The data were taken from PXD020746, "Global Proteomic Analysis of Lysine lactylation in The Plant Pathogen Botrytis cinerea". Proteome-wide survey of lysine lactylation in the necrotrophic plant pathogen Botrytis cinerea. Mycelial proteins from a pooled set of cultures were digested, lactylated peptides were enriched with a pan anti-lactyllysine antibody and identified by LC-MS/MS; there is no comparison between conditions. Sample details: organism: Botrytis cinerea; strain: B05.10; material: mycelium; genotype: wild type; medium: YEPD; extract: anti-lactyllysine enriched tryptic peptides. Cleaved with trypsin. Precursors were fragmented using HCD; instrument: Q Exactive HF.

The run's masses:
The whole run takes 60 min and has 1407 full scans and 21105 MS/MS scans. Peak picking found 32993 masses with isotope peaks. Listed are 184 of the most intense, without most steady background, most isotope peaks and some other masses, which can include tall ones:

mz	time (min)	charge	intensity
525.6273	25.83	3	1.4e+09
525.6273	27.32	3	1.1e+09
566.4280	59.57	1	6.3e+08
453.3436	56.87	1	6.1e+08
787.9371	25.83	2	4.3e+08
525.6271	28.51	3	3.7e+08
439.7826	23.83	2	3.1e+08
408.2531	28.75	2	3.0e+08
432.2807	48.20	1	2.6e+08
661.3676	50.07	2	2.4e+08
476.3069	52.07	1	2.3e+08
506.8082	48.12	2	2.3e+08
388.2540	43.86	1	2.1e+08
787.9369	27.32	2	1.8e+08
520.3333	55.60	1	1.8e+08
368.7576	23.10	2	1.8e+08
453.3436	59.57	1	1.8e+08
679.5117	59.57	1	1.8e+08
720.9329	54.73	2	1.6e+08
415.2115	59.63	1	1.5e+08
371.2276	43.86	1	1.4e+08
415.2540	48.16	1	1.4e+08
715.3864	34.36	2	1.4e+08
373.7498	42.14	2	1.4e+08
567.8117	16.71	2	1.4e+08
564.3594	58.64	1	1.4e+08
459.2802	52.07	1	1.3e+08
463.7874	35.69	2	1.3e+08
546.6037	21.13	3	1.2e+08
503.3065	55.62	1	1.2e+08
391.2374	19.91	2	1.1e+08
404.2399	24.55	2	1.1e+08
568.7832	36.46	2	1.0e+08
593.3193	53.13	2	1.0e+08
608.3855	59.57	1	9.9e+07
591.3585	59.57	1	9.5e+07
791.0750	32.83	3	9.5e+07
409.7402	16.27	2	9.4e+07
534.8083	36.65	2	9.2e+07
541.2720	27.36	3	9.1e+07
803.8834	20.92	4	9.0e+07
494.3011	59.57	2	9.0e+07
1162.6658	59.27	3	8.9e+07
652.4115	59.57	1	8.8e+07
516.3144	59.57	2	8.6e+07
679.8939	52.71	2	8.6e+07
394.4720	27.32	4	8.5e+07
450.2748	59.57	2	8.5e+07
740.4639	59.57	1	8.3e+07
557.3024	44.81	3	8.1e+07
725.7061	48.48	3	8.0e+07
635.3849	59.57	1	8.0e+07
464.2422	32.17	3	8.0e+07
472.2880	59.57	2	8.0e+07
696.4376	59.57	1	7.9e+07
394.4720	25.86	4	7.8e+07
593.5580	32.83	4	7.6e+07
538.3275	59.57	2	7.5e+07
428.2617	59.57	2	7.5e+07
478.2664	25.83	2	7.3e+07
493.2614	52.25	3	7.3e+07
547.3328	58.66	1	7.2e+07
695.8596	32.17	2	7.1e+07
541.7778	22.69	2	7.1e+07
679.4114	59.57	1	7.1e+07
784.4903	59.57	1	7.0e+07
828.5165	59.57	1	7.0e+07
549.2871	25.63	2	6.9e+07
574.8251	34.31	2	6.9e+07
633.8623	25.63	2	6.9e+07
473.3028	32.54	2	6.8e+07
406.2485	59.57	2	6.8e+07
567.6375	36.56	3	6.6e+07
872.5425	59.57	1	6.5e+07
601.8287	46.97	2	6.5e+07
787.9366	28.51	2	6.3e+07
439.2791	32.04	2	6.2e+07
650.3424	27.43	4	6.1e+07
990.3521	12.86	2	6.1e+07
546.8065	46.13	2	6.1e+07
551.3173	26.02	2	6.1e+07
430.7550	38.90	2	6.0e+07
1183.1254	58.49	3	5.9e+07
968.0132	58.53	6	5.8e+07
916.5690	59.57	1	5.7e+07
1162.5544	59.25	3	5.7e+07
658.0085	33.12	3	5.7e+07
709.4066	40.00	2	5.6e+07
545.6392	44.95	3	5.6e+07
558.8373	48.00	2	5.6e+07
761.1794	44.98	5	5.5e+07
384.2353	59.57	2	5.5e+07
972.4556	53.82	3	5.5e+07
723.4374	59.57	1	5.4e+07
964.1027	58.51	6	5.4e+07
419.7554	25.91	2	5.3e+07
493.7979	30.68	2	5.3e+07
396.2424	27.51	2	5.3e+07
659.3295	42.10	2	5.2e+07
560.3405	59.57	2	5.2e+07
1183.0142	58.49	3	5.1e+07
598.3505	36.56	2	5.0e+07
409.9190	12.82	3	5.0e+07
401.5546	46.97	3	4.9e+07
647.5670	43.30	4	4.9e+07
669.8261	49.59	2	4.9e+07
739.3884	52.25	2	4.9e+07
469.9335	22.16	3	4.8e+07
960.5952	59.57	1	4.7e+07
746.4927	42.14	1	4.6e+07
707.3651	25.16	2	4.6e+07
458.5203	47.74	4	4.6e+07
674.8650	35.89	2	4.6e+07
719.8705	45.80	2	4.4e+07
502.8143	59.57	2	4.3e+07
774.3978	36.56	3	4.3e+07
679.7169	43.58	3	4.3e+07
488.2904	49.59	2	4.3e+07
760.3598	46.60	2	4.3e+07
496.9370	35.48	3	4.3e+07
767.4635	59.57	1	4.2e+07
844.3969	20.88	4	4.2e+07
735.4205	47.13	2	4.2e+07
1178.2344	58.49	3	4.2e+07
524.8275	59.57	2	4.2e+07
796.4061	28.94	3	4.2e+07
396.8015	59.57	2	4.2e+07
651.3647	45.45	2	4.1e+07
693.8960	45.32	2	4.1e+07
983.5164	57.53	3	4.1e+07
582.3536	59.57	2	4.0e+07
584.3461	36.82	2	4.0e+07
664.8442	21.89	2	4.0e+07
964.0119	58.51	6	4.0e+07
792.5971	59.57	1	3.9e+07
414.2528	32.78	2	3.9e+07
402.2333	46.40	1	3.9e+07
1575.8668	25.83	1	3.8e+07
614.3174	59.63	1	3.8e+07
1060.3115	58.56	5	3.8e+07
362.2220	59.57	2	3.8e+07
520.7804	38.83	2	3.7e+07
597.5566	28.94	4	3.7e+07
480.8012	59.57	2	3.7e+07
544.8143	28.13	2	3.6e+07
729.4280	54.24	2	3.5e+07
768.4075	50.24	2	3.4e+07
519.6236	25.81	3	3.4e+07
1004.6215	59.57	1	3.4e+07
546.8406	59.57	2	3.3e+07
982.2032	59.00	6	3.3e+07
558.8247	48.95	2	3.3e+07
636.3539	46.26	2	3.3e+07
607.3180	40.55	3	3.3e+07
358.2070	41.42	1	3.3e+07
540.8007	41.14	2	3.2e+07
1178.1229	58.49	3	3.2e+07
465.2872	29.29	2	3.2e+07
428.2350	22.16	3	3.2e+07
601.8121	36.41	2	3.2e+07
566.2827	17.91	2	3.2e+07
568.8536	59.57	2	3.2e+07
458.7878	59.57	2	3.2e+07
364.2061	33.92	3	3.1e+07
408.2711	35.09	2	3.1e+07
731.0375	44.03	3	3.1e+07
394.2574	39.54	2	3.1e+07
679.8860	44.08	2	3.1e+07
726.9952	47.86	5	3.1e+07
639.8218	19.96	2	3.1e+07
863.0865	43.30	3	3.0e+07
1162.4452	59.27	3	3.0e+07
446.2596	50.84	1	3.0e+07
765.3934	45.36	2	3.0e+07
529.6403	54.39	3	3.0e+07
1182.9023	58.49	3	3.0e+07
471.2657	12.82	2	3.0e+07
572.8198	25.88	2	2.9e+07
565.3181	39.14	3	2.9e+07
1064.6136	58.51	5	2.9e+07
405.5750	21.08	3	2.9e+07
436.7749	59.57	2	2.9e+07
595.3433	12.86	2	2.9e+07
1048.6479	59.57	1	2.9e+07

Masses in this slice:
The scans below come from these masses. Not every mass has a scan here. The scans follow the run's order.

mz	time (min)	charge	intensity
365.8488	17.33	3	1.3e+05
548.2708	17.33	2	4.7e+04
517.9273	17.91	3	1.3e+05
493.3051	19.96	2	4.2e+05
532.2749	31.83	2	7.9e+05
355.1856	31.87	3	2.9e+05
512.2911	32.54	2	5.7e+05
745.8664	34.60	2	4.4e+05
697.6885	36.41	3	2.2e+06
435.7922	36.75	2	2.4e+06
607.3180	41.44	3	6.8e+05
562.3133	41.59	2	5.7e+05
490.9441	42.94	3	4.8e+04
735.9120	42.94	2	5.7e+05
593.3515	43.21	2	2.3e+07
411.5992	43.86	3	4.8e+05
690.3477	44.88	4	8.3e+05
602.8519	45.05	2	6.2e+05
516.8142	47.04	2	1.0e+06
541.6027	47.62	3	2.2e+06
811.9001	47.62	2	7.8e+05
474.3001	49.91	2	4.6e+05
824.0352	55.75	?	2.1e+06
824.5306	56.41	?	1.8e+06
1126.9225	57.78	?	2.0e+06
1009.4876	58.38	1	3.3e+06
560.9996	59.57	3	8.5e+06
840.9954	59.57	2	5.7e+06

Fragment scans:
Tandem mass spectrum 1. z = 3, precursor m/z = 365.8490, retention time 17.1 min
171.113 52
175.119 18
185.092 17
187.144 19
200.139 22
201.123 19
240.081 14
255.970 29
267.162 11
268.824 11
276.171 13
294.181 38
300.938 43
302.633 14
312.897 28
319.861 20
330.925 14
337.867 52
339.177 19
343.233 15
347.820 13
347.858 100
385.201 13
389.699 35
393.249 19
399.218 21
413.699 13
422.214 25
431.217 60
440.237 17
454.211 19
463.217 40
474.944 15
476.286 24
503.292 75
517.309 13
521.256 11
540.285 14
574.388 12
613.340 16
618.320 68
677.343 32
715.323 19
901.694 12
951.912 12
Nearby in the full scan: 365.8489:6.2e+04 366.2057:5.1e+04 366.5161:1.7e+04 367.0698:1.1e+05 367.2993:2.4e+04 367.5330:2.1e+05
Annotated peaks: 294.18 -> y2+, 393.25 -> y3+, 540.29 -> y4+, 677.34 -> y5+, 339.18 -> y5++, 389.70 -> y6++, 463.22 -> y7++, 171.11 -> b2+, 276.17 -> y2-H2O+, 476.29 -> y4-CH4SO+, 431.22 -> y7-CH4SO++, 454.21 -> y7-H2O++
Proposed peptides: {"GLM(ox)THM(ox)VFK": "99%"}

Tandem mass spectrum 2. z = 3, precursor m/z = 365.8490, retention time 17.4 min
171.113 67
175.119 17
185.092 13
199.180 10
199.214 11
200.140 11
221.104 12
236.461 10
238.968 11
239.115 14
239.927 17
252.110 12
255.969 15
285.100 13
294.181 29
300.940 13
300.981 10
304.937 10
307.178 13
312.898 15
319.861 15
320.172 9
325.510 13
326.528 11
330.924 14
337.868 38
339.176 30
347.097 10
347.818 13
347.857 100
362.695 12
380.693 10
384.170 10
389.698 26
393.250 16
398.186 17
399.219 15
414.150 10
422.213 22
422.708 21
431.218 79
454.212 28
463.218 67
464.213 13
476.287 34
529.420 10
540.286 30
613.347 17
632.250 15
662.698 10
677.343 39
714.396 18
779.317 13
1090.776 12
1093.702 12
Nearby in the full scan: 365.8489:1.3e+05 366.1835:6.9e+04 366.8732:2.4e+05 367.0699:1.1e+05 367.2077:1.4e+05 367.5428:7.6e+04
The same precursor as scan 1 and at about the same time. Recurring here: that scan's b2+, y2+, y3+, y4+, y5+, y5++, y6++ and y7++.
Annotated peaks: 294.18 -> y2+, 393.25 -> y3+, 540.29 -> y4+, 677.34 -> y5+, 339.18 -> y5++, 389.70 -> y6++, 463.22 -> y7++, 171.11 -> b2+, 476.29 -> y4-CH4SO+, 613.35 -> y5-CH4SO+, 307.18 -> y5-CH4SO++, 714.40 -> y6-CH4SO+, 380.69 -> y6-H2O++, 431.22 -> y7-CH4SO++, 454.21 -> y7-H2O++, 384.17 -> int. HM(ox)V
Proposed peptides: {"GLM(ox)THM(ox)VFK": "99%"}

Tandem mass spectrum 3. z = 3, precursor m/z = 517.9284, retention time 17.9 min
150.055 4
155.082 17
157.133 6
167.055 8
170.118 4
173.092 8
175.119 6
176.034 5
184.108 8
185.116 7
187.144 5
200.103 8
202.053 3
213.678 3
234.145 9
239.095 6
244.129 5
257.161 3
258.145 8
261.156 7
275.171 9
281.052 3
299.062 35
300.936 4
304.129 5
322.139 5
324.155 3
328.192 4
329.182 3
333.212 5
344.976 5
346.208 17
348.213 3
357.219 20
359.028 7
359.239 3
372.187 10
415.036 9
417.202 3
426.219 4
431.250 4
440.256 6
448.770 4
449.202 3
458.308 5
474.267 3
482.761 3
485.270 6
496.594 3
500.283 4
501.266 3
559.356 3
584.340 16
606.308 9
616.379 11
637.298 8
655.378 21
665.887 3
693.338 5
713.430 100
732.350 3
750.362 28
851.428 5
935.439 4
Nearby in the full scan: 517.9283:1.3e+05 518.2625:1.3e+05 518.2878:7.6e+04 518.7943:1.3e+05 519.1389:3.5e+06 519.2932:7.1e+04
Annotated peaks: 234.15 -> y2+, 333.21 -> y3+, 606.31 -> y6+, 693.34 -> y7+, 750.36 -> y8+, 449.20 -> y9++, 485.27 -> b5+, 584.34 -> b6+, 655.38 -> b7+, 328.19 -> b7++, 732.35 -> y8-H2O+, 417.20 -> y9-CH4SO++, 496.59 -> precursor-CH4SO+++
Proposed peptides: {"KADIGVAM(ox)GSGTDVSK": "99%"}

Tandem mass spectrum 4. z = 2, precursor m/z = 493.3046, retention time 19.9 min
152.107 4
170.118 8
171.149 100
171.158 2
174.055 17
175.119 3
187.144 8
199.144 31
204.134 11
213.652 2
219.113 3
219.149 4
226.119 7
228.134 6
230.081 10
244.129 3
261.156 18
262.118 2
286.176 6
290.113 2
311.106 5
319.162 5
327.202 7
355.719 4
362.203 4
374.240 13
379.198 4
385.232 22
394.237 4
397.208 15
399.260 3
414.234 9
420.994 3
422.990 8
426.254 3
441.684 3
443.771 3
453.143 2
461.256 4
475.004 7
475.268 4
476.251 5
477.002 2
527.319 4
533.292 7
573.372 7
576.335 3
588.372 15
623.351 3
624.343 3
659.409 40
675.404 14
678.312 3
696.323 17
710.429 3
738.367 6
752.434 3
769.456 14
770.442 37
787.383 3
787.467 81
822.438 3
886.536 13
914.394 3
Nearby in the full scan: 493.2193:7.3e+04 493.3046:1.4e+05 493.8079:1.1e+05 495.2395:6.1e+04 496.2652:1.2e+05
Annotated peaks: 261.16 -> y2+, 374.24 -> y3+, 588.37 -> y4+, 659.41 -> y5+, 787.47 -> y6+, 394.24 -> y6++, 886.54 -> y7+, 443.77 -> y7++, 199.14 -> b2+, 327.20 -> b3+, 244.13 -> y2-NH3+, 286.18 -> y4-NH3++, 770.44 -> y6-NH3+, 171.15 -> a2+, 228.13 -> int. VQ, 399.26 -> int. AK(hib)L, 414.23 -> int. QAK(hib), 527.32 -> int. QAK(hib)L
Proposed peptides: {"VVQAK(hib)LNK": "90%"}

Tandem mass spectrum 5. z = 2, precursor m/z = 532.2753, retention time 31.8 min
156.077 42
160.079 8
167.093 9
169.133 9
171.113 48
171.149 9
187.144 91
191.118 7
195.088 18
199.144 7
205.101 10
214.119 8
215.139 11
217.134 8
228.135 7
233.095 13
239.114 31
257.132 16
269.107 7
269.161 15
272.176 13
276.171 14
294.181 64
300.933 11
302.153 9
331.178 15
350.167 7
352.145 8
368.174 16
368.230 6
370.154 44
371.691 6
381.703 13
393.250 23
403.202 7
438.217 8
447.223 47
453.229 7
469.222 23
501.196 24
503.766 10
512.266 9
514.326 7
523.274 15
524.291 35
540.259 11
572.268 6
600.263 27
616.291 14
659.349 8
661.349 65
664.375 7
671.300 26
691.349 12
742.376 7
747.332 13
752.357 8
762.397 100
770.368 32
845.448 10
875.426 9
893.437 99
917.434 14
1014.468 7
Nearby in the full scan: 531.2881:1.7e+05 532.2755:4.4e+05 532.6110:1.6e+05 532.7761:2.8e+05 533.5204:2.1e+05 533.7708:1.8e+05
Compared with scan 1, this peptide measures about 31.99 Da lighter. The peaks in common include that scan's b2+, y2+ and y3+. Moved by the same mass, divided by the ion's charge: scan 1's y7++ to 447.22.
Annotated peaks: 294.18 -> y2+, 393.25 -> y3+, 524.29 -> y4+, 661.35 -> y5+, 331.18 -> y5++, 762.40 -> y6+, 381.70 -> y6++, 893.44 -> y7+, 447.22 -> y7++, 503.77 -> y8++, 171.11 -> b2+, 302.15 -> b3+, 403.20 -> b4+, 540.26 -> b5+, 671.30 -> b6+, 770.37 -> b7+, 917.43 -> b8+, 276.17 -> y2-H2O+, 875.43 -> y7-H2O+, 438.22 -> y7-H2O++, 752.36 -> b7-H2O+, 512.27 -> a5+, 742.38 -> a7+, 523.27 -> precursor-H2O++, 205.10 -> int. MT-CO, 233.10 -> int. MT, 239.11 -> int. TH, 269.11 -> int. HM, 352.15 -> int. MTH-H2O, 368.17 -> int. HMV, 370.15 -> int. MTH, 469.22 -> int. THMV, 501.20 -> int. MTHM
Proposed peptides: {"GLMTHMVFK": "99%"}

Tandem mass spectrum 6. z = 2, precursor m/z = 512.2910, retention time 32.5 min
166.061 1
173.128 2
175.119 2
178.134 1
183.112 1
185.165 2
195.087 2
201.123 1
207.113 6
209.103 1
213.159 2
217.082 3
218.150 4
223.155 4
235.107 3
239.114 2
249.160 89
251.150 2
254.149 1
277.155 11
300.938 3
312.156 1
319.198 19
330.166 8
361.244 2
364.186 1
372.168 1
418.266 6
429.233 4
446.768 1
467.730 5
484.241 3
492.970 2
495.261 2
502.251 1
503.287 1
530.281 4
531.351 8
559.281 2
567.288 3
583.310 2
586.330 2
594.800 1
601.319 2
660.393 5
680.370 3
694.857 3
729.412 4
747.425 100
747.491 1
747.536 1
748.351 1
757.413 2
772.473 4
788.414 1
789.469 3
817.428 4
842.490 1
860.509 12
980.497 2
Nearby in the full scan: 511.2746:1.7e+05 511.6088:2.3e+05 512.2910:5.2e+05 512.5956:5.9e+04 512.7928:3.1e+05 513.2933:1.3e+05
Annotated peaks: 218.15 -> y2+, 319.20 -> y3+, 418.27 -> y4+, 531.35 -> y5+, 660.39 -> y6+, 747.43 -> y7+, 860.51 -> y8+, 277.16 -> b2+, 364.19 -> b3+, 201.12 -> y2-NH3+, 729.41 -> y7-H2O+, 788.41 -> b7-H2O+, 249.16 -> a2+, 503.29 -> precursor-H2O++, 185.17 -> int. LV-CO, 213.16 -> int. LV, 217.08 -> int. SE, 312.16 -> int. ISE-H2O, 330.17 -> int. ISE, 429.23 -> int. SELV
Proposed peptides: {"YISELVTAK": "99%"}

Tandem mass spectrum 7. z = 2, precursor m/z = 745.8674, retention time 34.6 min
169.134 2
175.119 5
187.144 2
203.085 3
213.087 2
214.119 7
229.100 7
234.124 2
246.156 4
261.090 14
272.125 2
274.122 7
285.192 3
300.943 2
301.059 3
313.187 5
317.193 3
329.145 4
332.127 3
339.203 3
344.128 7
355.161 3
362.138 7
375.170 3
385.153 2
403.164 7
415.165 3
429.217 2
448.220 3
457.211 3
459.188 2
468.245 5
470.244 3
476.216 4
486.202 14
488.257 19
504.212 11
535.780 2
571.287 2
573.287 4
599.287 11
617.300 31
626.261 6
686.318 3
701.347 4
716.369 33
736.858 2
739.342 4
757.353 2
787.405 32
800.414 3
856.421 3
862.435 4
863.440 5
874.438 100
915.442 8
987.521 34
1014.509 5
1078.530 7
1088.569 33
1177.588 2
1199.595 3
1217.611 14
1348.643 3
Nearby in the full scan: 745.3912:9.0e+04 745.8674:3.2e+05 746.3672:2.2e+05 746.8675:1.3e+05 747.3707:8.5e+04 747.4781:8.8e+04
Annotated peaks: 175.12 -> y1+, 246.16 -> y2+, 317.19 -> y3+, 488.26 -> y5+, 716.37 -> y7+, 787.41 -> y8+, 987.52 -> y10+, 1088.57 -> y11+, 1217.61 -> y12+, 1348.64 -> y13+, 274.12 -> b3+, 403.16 -> b4+, 504.21 -> b5+, 617.30 -> b6+, 874.44 -> b9+, 535.78 -> y11-H2O++, 1199.60 -> y12-H2O+, 701.35 -> y14-H2O++, 385.15 -> b4-H2O+, 486.20 -> b5-H2O+, 599.29 -> b6-H2O+, 686.32 -> b7-H2O+, 757.35 -> b8-H2O+, 856.42 -> b9-H2O+, 375.17 -> a4+, 476.22 -> a5+, 736.86 -> precursor-H2O++, 203.09 -> int. AM, 261.09 -> int. ME, 332.13 -> int. AME, 344.13 -> int. MET-H2O, 362.14 -> int. MET
Proposed peptides: {"AAMETISAVEGNAAR": "99%"}

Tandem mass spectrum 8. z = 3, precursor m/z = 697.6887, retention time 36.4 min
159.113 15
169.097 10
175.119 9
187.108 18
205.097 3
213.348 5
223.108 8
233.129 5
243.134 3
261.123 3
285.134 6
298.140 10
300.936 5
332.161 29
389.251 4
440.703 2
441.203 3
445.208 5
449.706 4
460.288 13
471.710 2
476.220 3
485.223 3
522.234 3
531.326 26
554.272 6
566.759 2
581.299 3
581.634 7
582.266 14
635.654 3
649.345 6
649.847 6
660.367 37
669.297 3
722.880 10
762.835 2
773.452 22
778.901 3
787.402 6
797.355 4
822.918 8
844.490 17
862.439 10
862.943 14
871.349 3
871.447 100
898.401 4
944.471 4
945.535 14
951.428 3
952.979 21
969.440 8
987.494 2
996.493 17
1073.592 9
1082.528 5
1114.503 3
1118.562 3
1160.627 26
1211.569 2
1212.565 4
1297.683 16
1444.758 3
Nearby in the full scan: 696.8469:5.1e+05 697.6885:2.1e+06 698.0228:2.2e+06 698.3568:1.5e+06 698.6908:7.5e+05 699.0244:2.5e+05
Annotated peaks: 175.12 -> y1+, 389.25 -> y2+, 460.29 -> y3+, 531.33 -> y4+, 660.37 -> y5+, 773.45 -> y6+, 844.49 -> y7+, 945.54 -> y8+, 1073.59 -> y9+, 1160.63 -> y10+, 1297.68 -> y11+, 649.35 -> y11++, 1444.76 -> y12+, 722.88 -> y12++, 787.40 -> y13++, 822.92 -> y14++, 871.45 -> y15++, 581.30 -> y15+++, 952.98 -> y16++, 635.65 -> y16+++, 996.49 -> y17++, 187.11 -> b2+, 862.44 -> y15-H2O++, 944.47 -> y16-NH3++, 987.49 -> y17-H2O++, 169.10 -> b2-H2O+, 332.16 -> b3-H2O+, 159.11 -> a2+, 233.13 -> int. YP-CO, 243.13 -> int. IE, 261.12 -> int. YP, 285.13 -> int. FH, 298.14 -> int. PAE, 445.21 -> int. PAEF, 582.27 -> int. PAEFH, 669.30 -> int. PAEFHS, 649.85 -> y11++ isotope, 862.94 -> y15-H2O++ isotope
Proposed peptides: {"VSYPAEFHSQTAIEAAK(hib)R": "90%"}

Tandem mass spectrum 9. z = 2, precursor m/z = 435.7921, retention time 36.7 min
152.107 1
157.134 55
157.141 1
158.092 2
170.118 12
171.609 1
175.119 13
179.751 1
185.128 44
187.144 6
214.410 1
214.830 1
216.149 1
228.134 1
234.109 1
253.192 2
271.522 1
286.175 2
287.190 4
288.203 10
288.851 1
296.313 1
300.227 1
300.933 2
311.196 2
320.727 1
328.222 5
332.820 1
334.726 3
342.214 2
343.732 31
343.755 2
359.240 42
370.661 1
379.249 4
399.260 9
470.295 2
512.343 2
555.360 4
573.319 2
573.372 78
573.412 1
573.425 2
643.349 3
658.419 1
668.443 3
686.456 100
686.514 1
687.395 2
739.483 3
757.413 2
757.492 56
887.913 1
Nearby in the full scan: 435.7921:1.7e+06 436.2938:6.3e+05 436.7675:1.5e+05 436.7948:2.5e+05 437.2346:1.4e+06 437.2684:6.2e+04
Annotated peaks: 175.12 -> y1+, 288.20 -> y2+, 359.24 -> y3+, 573.37 -> y4+, 287.19 -> y4++, 686.46 -> y5+, 343.73 -> y5++, 757.49 -> y6+, 379.25 -> y6++, 185.13 -> b2+, 512.34 -> b4+, 158.09 -> y1-NH3+, 342.21 -> y3-NH3+, 555.36 -> y4-H2O+, 157.13 -> a2+, 286.18 -> int. K(hib)A, 300.23 -> int. IK(hib)-CO, 328.22 -> int. IK(hib), 399.26 -> int. AIK(hib), 470.30 -> int. AIK(hib)A
Proposed peptides: {"LAIK(hib)ALR": "90%"}

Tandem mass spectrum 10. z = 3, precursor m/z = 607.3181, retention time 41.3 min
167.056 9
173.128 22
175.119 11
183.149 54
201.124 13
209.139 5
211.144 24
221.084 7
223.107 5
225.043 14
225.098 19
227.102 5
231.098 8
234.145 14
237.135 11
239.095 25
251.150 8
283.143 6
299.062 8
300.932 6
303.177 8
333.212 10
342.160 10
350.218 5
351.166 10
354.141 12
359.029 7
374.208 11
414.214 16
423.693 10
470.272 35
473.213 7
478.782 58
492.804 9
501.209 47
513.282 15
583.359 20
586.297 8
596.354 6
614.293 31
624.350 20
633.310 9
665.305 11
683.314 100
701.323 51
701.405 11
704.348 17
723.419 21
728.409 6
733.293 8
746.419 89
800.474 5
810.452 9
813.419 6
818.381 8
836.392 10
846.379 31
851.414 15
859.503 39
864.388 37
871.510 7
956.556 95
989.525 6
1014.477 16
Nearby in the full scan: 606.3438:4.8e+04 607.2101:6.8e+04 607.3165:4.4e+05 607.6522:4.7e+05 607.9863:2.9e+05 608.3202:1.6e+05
Annotated peaks: 234.15 -> y2+, 333.21 -> y3+, 470.27 -> y4+, 583.36 -> y5+, 746.42 -> y6+, 859.50 -> y7+, 956.56 -> y8+, 478.78 -> y8++, 225.10 -> b2+, 354.14 -> b3+, 501.21 -> b4+, 614.29 -> b5+, 701.32 -> b6+, 351.17 -> b6++, 864.39 -> b7+, 728.41 -> y6-H2O+, 683.31 -> b6-H2O+, 342.16 -> b6-H2O++, 846.38 -> b7-H2O+, 423.69 -> b7-H2O++, 473.21 -> a4+, 586.30 -> a5+, 836.39 -> a7+, 173.13 -> int. IS-CO, 183.15 -> int. PI-CO, 201.12 -> int. IS, 209.14 -> int. HV-CO, 211.14 -> int. PI, 237.14 -> int. HV, 251.15 -> int. LH, 350.22 -> int. LHV, 374.21 -> int. YPI, 414.21 -> int. YLH, 513.28 -> int. YLHV, 624.35 -> int. PIYLH, 723.42 -> int. PIYLHV
Proposed peptides: {"HSEFISYPIYLHVSK": "99%"}

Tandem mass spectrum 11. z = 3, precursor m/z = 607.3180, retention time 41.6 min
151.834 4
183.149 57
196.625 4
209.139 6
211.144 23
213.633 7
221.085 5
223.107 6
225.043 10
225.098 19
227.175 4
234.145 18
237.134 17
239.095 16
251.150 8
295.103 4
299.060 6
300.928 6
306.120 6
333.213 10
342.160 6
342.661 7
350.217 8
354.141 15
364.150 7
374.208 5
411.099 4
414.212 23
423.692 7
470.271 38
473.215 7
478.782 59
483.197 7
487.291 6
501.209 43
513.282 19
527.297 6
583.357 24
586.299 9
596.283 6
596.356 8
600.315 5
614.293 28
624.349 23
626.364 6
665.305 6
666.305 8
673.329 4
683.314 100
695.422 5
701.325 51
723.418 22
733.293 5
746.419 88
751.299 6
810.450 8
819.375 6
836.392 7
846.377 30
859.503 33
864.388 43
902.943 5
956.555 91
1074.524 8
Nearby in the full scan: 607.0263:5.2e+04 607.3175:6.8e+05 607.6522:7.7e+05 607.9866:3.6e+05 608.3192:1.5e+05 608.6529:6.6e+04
The same precursor as scan 10 and at about the same time. Recurring here: that scan's y2+, y3+, y4+, y5+, y6+, y7+, y8+ and y8++.
Annotated peaks: 234.15 -> y2+, 333.21 -> y3+, 470.27 -> y4+, 583.36 -> y5+, 746.42 -> y6+, 859.50 -> y7+, 956.56 -> y8+, 478.78 -> y8++, 225.10 -> b2+, 354.14 -> b3+, 501.21 -> b4+, 614.29 -> b5+, 701.33 -> b6+, 864.39 -> b7+, 1074.52 -> b9+, 483.20 -> b4-H2O+, 596.28 -> b5-H2O+, 683.31 -> b6-H2O+, 342.16 -> b6-H2O++, 846.38 -> b7-H2O+, 423.69 -> b7-H2O++, 473.22 -> a4+, 586.30 -> a5+, 673.33 -> a6+, 836.39 -> a7+, 183.15 -> int. PI-CO, 209.14 -> int. HV-CO, 211.14 -> int. PI, 237.13 -> int. HV, 251.15 -> int. LH, 350.22 -> int. LHV, 364.15 -> int. SEF, 374.21 -> int. YPI, 414.21 -> int. YLH, 487.29 -> int. PIYL, 513.28 -> int. YLHV, 527.30 -> int. IYLH, 624.35 -> int. PIYLH, 723.42 -> int. PIYLHV
Proposed peptides: {"HSEFISYPIYLHVSK": "99%"}

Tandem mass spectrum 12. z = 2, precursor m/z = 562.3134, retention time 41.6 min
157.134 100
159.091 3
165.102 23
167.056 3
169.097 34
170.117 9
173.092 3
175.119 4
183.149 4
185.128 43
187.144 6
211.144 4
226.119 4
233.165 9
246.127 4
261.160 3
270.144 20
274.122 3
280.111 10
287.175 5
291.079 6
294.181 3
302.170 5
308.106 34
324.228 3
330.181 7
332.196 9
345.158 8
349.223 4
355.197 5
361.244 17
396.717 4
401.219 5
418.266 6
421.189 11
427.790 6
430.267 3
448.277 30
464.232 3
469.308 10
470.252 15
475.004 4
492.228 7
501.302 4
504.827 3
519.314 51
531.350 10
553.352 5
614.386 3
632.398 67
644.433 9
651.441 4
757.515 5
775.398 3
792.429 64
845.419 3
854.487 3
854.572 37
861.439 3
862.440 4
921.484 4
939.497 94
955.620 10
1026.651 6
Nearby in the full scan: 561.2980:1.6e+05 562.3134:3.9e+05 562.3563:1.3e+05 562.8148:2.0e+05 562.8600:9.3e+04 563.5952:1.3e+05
Annotated peaks: 361.24 -> y2+, 448.28 -> y3+, 519.31 -> y4+, 632.40 -> y5+, 792.43 -> y6+, 396.72 -> y6++, 939.50 -> y7+, 470.25 -> y7++, 185.13 -> b2+, 332.20 -> b3+, 492.23 -> b4+, 430.27 -> y3-H2O+, 501.30 -> y4-H2O+, 614.39 -> y5-H2O+, 775.40 -> y6-NH3+, 921.48 -> y7-H2O+, 157.13 -> a2+, 464.23 -> a4+, 233.17 -> int. IF-CO, 246.13 -> int. C(cam)L-CO, 261.16 -> int. IF, 274.12 -> int. C(cam)L, 280.11 -> int. FC(cam)-CO, 302.17 -> int. SK(hib), 308.11 -> int. FC(cam), 345.16 -> int. C(cam)LA, 421.19 -> int. IFC(cam)
Proposed peptides: {"AIFC(cam)LASK(hib)K": "85%", "something unlisted": "15%"}

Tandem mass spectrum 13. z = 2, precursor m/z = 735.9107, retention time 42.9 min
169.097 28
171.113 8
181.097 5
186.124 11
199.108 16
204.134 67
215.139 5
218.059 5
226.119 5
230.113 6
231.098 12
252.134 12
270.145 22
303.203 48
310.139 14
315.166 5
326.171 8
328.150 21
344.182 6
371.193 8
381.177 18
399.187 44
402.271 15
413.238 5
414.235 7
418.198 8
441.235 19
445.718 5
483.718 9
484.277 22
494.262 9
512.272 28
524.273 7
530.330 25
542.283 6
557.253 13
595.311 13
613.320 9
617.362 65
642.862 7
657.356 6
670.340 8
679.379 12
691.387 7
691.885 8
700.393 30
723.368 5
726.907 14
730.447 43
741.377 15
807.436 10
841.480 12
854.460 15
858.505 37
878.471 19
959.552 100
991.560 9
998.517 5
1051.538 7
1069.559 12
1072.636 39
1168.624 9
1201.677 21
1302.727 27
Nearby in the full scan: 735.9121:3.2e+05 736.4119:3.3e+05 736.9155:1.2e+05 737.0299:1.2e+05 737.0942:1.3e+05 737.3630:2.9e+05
Annotated peaks: 204.13 -> y2+, 303.20 -> y3+, 402.27 -> y4+, 530.33 -> y6+, 617.36 -> y7+, 730.45 -> y8+, 858.51 -> y9+, 959.55 -> y10+, 1072.64 -> y11+, 1201.68 -> y12+, 1302.73 -> y13+, 700.39 -> y14++, 169.10 -> b2+, 270.15 -> b3+, 399.19 -> b4+, 512.27 -> b5+, 613.32 -> b6+, 741.38 -> b7+, 854.46 -> b8+, 998.52 -> b10+, 1069.56 -> b11+, 1168.62 -> b12+, 186.12 -> y2-H2O+, 841.48 -> y9-NH3+, 642.86 -> y13-H2O++, 691.39 -> y14-H2O++, 691.89 -> y14-NH3++, 252.13 -> b3-H2O+, 381.18 -> b4-H2O+, 494.26 -> b5-H2O+, 595.31 -> b6-H2O+, 723.37 -> b7-H2O+, 1051.54 -> b11-H2O+, 371.19 -> a4+, 484.28 -> a5+, 726.91 -> precursor-H2O++, 171.11 -> int. AV, 181.10 -> int. PT-H2O, 199.11 -> int. PT, 215.14 -> int. LT, 230.11 -> int. TQ, 231.10 -> int. TE, 310.14 -> int. PTE-H2O, 315.17 -> int. SGAV, 326.17 -> int. TEL-H2O, 328.15 -> int. PTE, 344.18 -> int. TEL, 441.24 -> int. PTEL, 542.28 -> int. PTELT, 670.34 -> int. PTELTQ
Proposed peptides: {"APTELTQISGAVVGK": "99%"}

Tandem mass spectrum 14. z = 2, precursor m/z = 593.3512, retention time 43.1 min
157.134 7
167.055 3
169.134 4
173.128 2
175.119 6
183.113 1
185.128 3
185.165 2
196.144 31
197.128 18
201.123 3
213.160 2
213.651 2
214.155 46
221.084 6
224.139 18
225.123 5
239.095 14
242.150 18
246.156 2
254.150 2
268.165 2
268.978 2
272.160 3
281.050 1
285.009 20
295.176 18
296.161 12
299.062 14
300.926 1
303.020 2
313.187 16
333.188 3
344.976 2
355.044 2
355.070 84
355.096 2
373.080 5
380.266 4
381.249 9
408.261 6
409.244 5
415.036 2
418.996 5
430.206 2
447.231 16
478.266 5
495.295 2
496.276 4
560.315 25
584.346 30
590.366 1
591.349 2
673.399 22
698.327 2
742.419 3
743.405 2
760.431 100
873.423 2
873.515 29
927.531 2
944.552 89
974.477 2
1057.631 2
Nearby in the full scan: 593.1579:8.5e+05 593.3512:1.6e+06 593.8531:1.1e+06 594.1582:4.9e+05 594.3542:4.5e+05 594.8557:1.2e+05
Annotated peaks: 175.12 -> y1+, 246.16 -> y2+, 333.19 -> y3+, 447.23 -> y4+, 560.32 -> y5+, 673.40 -> y6+, 760.43 -> y7+, 873.52 -> y8+, 944.55 -> y9+, 1057.63 -> y10+, 242.15 -> b2+, 313.19 -> b3+, 430.21 -> y4-NH3+, 742.42 -> y7-H2O+, 743.41 -> y7-NH3+, 927.53 -> y9-NH3+, 224.14 -> b2-H2O+, 225.12 -> b2-NH3+, 295.18 -> b3-H2O+, 296.16 -> b3-NH3+, 408.26 -> b4-H2O+, 409.24 -> b4-NH3+, 495.30 -> b5-H2O+, 496.28 -> b5-NH3+, 214.16 -> a2+, 584.35 -> precursor-H2O++, 157.13 -> int. IA-CO, 173.13 -> int. IS-CO, 183.11 -> int. IS-H2O, 185.13 -> int. IA, 201.12 -> int. IS, 254.15 -> int. AIS-H2O, 272.16 -> int. AIS
Proposed peptides: {"QIAISLINSAR": "99%"}

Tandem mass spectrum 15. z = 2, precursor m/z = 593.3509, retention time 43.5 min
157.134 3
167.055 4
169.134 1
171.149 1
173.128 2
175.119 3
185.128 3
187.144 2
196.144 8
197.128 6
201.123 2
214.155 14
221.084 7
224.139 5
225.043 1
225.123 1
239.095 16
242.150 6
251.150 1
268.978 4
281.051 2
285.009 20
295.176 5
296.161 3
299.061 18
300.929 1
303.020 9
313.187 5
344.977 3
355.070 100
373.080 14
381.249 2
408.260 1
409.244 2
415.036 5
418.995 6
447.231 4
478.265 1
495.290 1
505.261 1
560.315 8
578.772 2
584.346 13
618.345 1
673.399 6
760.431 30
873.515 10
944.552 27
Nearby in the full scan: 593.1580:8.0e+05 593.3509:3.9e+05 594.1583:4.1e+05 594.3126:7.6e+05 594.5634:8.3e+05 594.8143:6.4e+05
Same precursor as scan 14 and at about the same time. The peaks in common include scan 14's b3+, y1+, y4+, y5+, y6+, y7+, y8+ and y9+.
Annotated peaks: 175.12 -> y1+, 447.23 -> y4+, 560.32 -> y5+, 673.40 -> y6+, 760.43 -> y7+, 873.52 -> y8+, 944.55 -> y9+, 242.15 -> b2+, 313.19 -> b3+, 224.14 -> b2-H2O+, 225.12 -> b2-NH3+, 295.18 -> b3-H2O+, 296.16 -> b3-NH3+, 408.26 -> b4-H2O+, 409.24 -> b4-NH3+, 495.29 -> b5-H2O+, 214.16 -> a2+, 584.35 -> precursor-H2O++
Proposed peptides: {"QIAISLINSAR": "99%"}

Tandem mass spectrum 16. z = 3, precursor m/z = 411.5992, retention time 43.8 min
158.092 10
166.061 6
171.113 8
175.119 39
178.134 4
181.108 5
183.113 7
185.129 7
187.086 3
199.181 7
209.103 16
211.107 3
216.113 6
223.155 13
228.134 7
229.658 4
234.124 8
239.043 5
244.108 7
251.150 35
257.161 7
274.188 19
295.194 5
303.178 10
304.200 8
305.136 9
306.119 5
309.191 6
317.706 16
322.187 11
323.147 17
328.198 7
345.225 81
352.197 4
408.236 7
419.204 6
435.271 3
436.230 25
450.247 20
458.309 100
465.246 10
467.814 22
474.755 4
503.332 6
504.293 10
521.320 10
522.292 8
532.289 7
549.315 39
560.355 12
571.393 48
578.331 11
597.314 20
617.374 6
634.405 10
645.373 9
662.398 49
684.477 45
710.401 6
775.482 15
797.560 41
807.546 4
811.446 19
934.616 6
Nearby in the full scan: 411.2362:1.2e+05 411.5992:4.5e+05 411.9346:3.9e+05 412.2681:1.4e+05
Annotated peaks: 175.12 -> y1+, 274.19 -> y2+, 345.23 -> y3+, 458.31 -> y4+, 229.66 -> y4++, 571.39 -> y5+, 684.48 -> y6+, 797.56 -> y7+, 934.62 -> y8+, 467.81 -> y8++, 503.33 -> y9++, 560.36 -> y10++, 228.13 -> b2+, 436.23 -> b4+, 549.32 -> b5+, 662.40 -> b6+, 775.48 -> b7+, 158.09 -> y1-NH3+, 257.16 -> y2-NH3+, 328.20 -> y3-NH3+, 211.11 -> b2-NH3+, 419.20 -> b4-NH3+, 532.29 -> b5-NH3+, 645.37 -> b6-NH3+, 408.24 -> a4+, 521.32 -> a5+, 634.41 -> a6+, 181.11 -> int. AH-CO, 185.13 -> int. LA, 209.10 -> int. AH, 223.16 -> int. HL-CO, 251.15 -> int. HL, 322.19 -> int. AHL, 323.15 -> int. NAH, 435.27 -> int. AHLL
Proposed peptides: {"LNAHLLILAVR": "99%"}
Likely co-fragmented peptide: GILHTIFFQR, charge 3, m/z 411.24; its peaks: 171.11 -> b2+, 303.18 -> y2+, 450.25 -> y3+, 597.31 -> y4+, 710.40 -> y5+, 811.45 -> y6+

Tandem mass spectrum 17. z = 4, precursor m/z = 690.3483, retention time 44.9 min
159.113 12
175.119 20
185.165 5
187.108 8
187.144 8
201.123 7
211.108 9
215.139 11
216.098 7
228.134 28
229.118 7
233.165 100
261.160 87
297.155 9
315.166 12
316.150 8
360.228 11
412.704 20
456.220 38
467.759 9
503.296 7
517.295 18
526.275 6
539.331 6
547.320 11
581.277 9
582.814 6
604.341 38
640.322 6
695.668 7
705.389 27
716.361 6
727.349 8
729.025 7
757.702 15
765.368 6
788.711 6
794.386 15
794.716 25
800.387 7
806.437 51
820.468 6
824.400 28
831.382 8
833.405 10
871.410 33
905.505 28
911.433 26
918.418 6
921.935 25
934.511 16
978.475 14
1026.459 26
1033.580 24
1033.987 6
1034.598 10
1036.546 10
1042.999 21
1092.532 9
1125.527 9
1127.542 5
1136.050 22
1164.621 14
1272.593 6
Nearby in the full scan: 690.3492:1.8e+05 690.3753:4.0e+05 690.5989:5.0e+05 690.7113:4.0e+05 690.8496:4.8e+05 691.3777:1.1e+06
Annotated peaks: 175.12 -> y1+, 526.28 -> y4+, 640.32 -> y5+, 727.35 -> y6+, 824.40 -> y7+, 412.70 -> y7++, 911.43 -> y8+, 456.22 -> y8++, 1026.46 -> y9+, 1125.53 -> y10+, 1272.59 -> y11+, 765.37 -> y13++, 871.41 -> y15++, 581.28 -> y15+++, 921.94 -> y16++, 978.48 -> y17++, 1043.00 -> y18++, 695.67 -> y18+++, 1092.53 -> y19++, 1136.05 -> y20++, 757.70 -> y20+++, 800.39 -> y21+++, 833.41 -> y22+++, 261.16 -> b2+, 360.23 -> b3+, 1033.99 -> y18-H2O++, 1127.54 -> y20-NH3++, 233.17 -> a2+, 159.11 -> int. SV-CO, 187.11 -> int. SV, 201.12 -> int. VE-CO, 211.11 -> int. VE-H2O, 216.10 -> int. QS, 228.13 -> int. VQ, 229.12 -> int. VE, 297.16 -> int. VQS-H2O, 315.17 -> int. VQS, 316.15 -> int. SVE, 716.36 -> int. PDKEFV
Proposed peptides: {"FLVQSVEITPDKEFVDSPSNHVDR": "99%"}
Likely co-fragmented peptide: TLGQHLGINVMVTTGGTTLR, charge 3, m/z 690.38; its peaks: 215.14 -> b2+, 547.32 -> y5+, 604.34 -> y6+, 705.39 -> y7+, 806.44 -> y8+, 820.47 -> b8+, 905.51 -> y9+, 934.51 -> b9+, 1033.58 -> b10+, 1036.55 -> y10+, 1164.62 -> b11+

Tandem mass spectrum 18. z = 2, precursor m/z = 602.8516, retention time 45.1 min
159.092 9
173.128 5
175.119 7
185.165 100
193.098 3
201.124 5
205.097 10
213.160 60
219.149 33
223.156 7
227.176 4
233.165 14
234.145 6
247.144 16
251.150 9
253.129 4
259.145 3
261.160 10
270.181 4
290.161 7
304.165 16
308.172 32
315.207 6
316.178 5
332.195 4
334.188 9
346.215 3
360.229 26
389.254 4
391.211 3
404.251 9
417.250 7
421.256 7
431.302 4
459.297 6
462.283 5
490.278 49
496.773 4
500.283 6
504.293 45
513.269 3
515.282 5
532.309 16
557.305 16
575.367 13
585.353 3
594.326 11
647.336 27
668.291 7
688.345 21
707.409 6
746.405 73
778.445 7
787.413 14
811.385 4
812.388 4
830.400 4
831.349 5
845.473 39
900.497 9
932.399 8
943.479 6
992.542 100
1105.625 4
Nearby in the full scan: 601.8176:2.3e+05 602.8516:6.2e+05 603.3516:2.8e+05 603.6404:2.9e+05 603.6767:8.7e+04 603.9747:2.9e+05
Annotated peaks: 234.15 -> y2+, 404.25 -> y4+, 532.31 -> y5+, 647.34 -> y6+, 746.41 -> y7+, 845.47 -> y8+, 992.54 -> y9+, 496.77 -> y9++, 1105.63 -> y10+, 213.16 -> b2+, 360.23 -> b3+, 459.30 -> b4+, 515.28 -> y5-NH3+, 185.17 -> a2+, 431.30 -> a4+, 173.13 -> int. LS-CO, 201.12 -> int. LS, 219.15 -> int. FV-CO, 233.17 -> int. IF-CO, 247.14 -> int. FV, 261.16 -> int. IF, 346.22 -> int. FVV
Proposed peptides: {"VIFVVDQGLSK": "99%"}
Likely co-fragmented peptide: FGVLVMGPAGAGK, charge 2, m/z 602.33; its peaks: 205.10 -> b2+, 304.17 -> b3+, 332.20 -> y4+, 417.25 -> b4+, 500.28 -> y6+, 557.31 -> y7+, 688.35 -> y8+, 787.41 -> y9+, 900.50 -> y10+

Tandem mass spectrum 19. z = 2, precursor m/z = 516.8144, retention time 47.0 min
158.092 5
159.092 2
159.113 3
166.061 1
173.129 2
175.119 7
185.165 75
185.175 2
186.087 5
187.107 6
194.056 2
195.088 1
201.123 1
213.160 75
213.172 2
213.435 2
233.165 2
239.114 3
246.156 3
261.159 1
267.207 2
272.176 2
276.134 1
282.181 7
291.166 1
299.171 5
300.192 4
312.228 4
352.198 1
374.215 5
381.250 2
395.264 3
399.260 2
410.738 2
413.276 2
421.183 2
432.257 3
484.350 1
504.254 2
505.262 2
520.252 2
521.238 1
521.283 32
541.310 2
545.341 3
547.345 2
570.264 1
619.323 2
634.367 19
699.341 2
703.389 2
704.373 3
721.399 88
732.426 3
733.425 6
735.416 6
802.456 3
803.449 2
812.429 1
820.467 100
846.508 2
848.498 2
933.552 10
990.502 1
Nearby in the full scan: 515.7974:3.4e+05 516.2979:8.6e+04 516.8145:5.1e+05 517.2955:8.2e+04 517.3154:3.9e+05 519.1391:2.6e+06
Annotated peaks: 175.12 -> y1+, 246.16 -> y2+, 374.22 -> y3+, 521.28 -> y4+, 634.37 -> y5+, 721.40 -> y6+, 820.47 -> y7+, 410.74 -> y7++, 933.55 -> y8+, 213.16 -> b2+, 312.23 -> b3+, 399.26 -> b4+, 158.09 -> y1-NH3+, 504.25 -> y4-NH3+, 703.39 -> y6-H2O+, 704.37 -> y6-NH3+, 352.20 -> y6-H2O++, 802.46 -> y7-H2O+, 381.25 -> b4-H2O+, 185.17 -> a2+, 159.11 -> int. VS-CO, 173.13 -> int. SL-CO, 187.11 -> int. VS, 201.12 -> int. SL, 233.17 -> int. LF-CO, 261.16 -> int. LF, 276.13 -> int. FQ, 282.18 -> int. LVS-H2O, 300.19 -> int. LVS, 413.28 -> int. LVSL
Proposed peptides: {"VLVSLFQAR": "99%"}

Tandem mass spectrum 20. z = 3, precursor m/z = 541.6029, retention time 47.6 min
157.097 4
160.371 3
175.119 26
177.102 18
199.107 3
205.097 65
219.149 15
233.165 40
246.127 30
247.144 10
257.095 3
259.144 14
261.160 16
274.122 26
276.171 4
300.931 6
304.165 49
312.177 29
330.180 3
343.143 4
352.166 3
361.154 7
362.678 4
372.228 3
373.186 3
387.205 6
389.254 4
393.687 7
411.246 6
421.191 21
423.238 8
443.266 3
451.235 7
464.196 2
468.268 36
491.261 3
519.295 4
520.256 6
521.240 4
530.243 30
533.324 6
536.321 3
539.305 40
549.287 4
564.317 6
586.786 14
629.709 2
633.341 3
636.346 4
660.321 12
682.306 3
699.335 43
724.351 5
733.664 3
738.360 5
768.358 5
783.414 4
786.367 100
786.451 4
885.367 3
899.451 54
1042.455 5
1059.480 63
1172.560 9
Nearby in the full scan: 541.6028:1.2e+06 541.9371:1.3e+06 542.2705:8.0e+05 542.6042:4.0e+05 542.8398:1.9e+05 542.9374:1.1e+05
Annotated peaks: 175.12 -> y1+, 312.18 -> y2+, 411.25 -> y3+, 468.27 -> y4+, 539.31 -> y5+, 699.34 -> y6+, 786.37 -> y7+, 393.69 -> y7++, 899.45 -> y8+, 1059.48 -> y9+, 530.24 -> y9++, 1172.56 -> y10+, 586.79 -> y10++, 660.32 -> y11++, 738.36 -> y13++, 205.10 -> b2+, 304.17 -> b3+, 451.24 -> b4+, 564.32 -> b5+, 724.35 -> b6+, 682.31 -> y6-NH3+, 768.36 -> y7-H2O+, 1042.46 -> y9-NH3+, 521.24 -> y9-H2O++, 177.10 -> a2+, 276.17 -> a3+, 423.24 -> a4+, 536.32 -> a5+, 157.10 -> int. GV, 219.15 -> int. VF-CO, 233.17 -> int. FI-CO, 246.13 -> int. IC(cam)-CO, 247.14 -> int. VF, 261.16 -> int. FI, 274.12 -> int. IC(cam), 343.14 -> int. C(cam)LS-H2O, 361.15 -> int. C(cam)LS, 387.21 -> int. IC(cam)L, 421.19 -> int. FIC(cam), 520.26 -> int. VFIC(cam)
Proposed peptides: {"FGVFIC(cam)LSC(cam)AGVHR": "99%"}

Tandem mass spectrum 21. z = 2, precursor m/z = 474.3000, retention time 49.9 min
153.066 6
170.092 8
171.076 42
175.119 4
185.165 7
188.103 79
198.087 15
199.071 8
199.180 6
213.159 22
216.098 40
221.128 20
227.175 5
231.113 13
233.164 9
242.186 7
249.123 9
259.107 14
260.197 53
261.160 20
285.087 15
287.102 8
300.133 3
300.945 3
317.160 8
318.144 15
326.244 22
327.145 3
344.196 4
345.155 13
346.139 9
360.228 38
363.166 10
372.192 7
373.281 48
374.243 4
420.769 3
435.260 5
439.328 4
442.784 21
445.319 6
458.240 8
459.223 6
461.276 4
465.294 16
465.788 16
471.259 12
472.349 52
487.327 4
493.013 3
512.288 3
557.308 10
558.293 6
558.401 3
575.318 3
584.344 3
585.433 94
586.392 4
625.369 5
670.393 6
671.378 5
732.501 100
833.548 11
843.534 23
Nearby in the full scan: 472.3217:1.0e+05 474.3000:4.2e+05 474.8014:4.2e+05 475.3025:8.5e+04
Annotated peaks: 260.20 -> y2+, 373.28 -> y3+, 472.35 -> y4+, 585.43 -> y5+, 732.50 -> y6+, 833.55 -> y7+, 216.10 -> b2+, 363.17 -> b3+, 575.32 -> b5+, 242.19 -> y2-H2O+, 198.09 -> b2-H2O+, 199.07 -> b2-NH3+, 345.16 -> b3-H2O+, 346.14 -> b3-NH3+, 458.24 -> b4-H2O+, 459.22 -> b4-NH3+, 557.31 -> b5-H2O+, 558.29 -> b5-NH3+, 670.39 -> b6-H2O+, 671.38 -> b6-NH3+, 188.10 -> a2+, 465.29 -> precursor-H2O++, 465.79 -> precursor-NH3++, 185.17 -> int. LV-CO, 199.18 -> int. IL-CO, 213.16 -> int. LV, 221.13 -> int. TF-CO, 227.18 -> int. IL, 231.11 -> int. TF-H2O, 233.16 -> int. FL-CO, 249.12 -> int. TF, 261.16 -> int. FL, 326.24 -> int. LVI, 360.23 -> int. FLV, 439.33 -> int. LVIL, 461.28 -> int. TFLV
Proposed peptides: {"NTFLVILK": "98%"}

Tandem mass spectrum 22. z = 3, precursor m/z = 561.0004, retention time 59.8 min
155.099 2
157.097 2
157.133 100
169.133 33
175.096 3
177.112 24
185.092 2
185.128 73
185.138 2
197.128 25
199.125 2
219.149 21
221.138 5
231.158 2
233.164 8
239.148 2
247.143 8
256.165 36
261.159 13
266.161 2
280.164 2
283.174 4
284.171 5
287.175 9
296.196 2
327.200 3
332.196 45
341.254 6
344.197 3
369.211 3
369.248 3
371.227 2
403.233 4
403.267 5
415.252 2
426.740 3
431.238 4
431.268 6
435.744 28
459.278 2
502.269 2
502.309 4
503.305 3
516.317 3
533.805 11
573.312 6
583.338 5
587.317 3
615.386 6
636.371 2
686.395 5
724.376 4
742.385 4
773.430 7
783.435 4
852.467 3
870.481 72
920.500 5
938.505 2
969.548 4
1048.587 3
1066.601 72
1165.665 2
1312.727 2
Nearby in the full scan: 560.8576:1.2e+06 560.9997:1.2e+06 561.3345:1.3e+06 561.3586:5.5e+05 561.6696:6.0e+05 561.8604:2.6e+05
Annotated peaks: 284.17 -> y2+, 431.24 -> y3+, 573.31 -> y5+, 686.40 -> y6+, 773.43 -> y7+, 870.48 -> y8+, 435.74 -> y8++, 969.55 -> y9+, 1066.60 -> y10+, 533.81 -> y10++, 1165.67 -> y11+, 583.34 -> y11++, 1312.73 -> y12+, 185.13 -> b2+, 256.17 -> b3+, 369.25 -> b4+, 516.32 -> b5+, 615.39 -> b6+, 266.16 -> y2-H2O+, 852.47 -> y8-H2O+, 426.74 -> y8-H2O++, 1048.59 -> y10-H2O+, 157.13 -> a2+, 341.25 -> a4+, 157.10 -> int. PS-CO, 169.13 -> int. VP-CO, 185.09 -> int. PS, 197.13 -> int. VP, 219.15 -> int. FV-CO, 233.16 -> int. IF-CO, 247.14 -> int. FV, 261.16 -> int. IF, 296.20 -> int. VPV, 332.20 -> int. AIF, 344.20 -> int. FVP, 369.21 -> int. PSLA, 403.23 -> int. LAAF, 587.32 -> int. PSLAAF
Proposed peptides: {"AIAIFVPVPSLAAFHK": "99%"}

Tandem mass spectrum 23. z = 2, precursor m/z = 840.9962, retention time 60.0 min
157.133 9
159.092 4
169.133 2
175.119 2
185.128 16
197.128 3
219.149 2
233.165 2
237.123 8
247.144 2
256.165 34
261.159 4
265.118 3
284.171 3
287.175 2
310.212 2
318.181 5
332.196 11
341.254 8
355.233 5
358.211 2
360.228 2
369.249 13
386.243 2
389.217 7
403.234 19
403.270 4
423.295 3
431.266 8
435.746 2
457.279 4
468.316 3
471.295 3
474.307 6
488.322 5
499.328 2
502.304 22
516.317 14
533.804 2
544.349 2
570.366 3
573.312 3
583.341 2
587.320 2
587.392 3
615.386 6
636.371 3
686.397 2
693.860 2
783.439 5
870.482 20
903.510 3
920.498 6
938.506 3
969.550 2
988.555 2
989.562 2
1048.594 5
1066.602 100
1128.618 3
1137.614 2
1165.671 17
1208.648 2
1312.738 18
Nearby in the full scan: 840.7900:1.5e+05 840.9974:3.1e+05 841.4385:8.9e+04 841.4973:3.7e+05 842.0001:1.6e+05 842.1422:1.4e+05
The same neutral mass as scan 22, at another charge and at about the same time. The peaks in common include scan 22's y8+, y8++, y9+, y10+, y10++, y11+, y11++ and y12+.
Annotated peaks: 284.17 -> y2+, 573.31 -> y5+, 686.40 -> y6+, 870.48 -> y8+, 435.75 -> y8++, 969.55 -> y9+, 1066.60 -> y10+, 533.80 -> y10++, 1165.67 -> y11+, 583.34 -> y11++, 1312.74 -> y12+, 185.13 -> b2+, 256.17 -> b3+, 369.25 -> b4+, 516.32 -> b5+, 615.39 -> b6+, 1048.59 -> y10-H2O+, 157.13 -> a2+, 341.25 -> a4+, 488.32 -> a5+, 587.39 -> a6+, 169.13 -> int. VP-CO, 197.13 -> int. VP, 219.15 -> int. FV-CO, 233.17 -> int. IF-CO, 247.14 -> int. FV, 261.16 -> int. IF, 332.20 -> int. AIF, 360.23 -> int. IFV, 403.23 -> int. LAAF, 431.27 -> int. AIFV, 457.28 -> int. IFVP, 587.32 -> int. PSLAAF
Proposed peptides: {"AIAIFVPVPSLAAFHK": "99%"}

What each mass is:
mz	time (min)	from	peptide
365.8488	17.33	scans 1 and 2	GLM(ox)THM(ox)VFK
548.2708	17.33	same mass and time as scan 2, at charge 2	GLM(ox)THM(ox)VFK
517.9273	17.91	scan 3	KADIGVAM(ox)GSGTDVSK
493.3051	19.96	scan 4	VVQAK(hib)LNK
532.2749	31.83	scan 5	GLMTHMVFK
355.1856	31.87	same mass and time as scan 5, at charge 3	GLMTHMVFK
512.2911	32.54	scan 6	YISELVTAK
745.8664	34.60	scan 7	AAMETISAVEGNAAR
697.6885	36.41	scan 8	VSYPAEFHSQTAIEAAK(hib)R
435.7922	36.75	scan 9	LAIK(hib)ALR
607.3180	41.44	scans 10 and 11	HSEFISYPIYLHVSK
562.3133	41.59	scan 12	AIFC(cam)LASK(hib)K
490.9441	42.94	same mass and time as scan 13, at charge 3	APTELTQISGAVVGK
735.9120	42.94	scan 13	APTELTQISGAVVGK
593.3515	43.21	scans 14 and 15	QIAISLINSAR
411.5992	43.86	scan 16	LNAHLLILAVR
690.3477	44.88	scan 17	FLVQSVEITPDKEFVDSPSNHVDR
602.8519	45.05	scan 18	VIFVVDQGLSK
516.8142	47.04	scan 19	VLVSLFQAR
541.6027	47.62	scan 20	FGVFIC(cam)LSC(cam)AGVHR
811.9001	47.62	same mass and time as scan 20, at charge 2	FGVFIC(cam)LSC(cam)AGVHR
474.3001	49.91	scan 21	NTFLVILK
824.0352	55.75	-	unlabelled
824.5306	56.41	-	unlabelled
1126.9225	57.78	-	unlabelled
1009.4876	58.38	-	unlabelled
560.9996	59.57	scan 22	AIAIFVPVPSLAAFHK
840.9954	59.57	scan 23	AIAIFVPVPSLAAFHK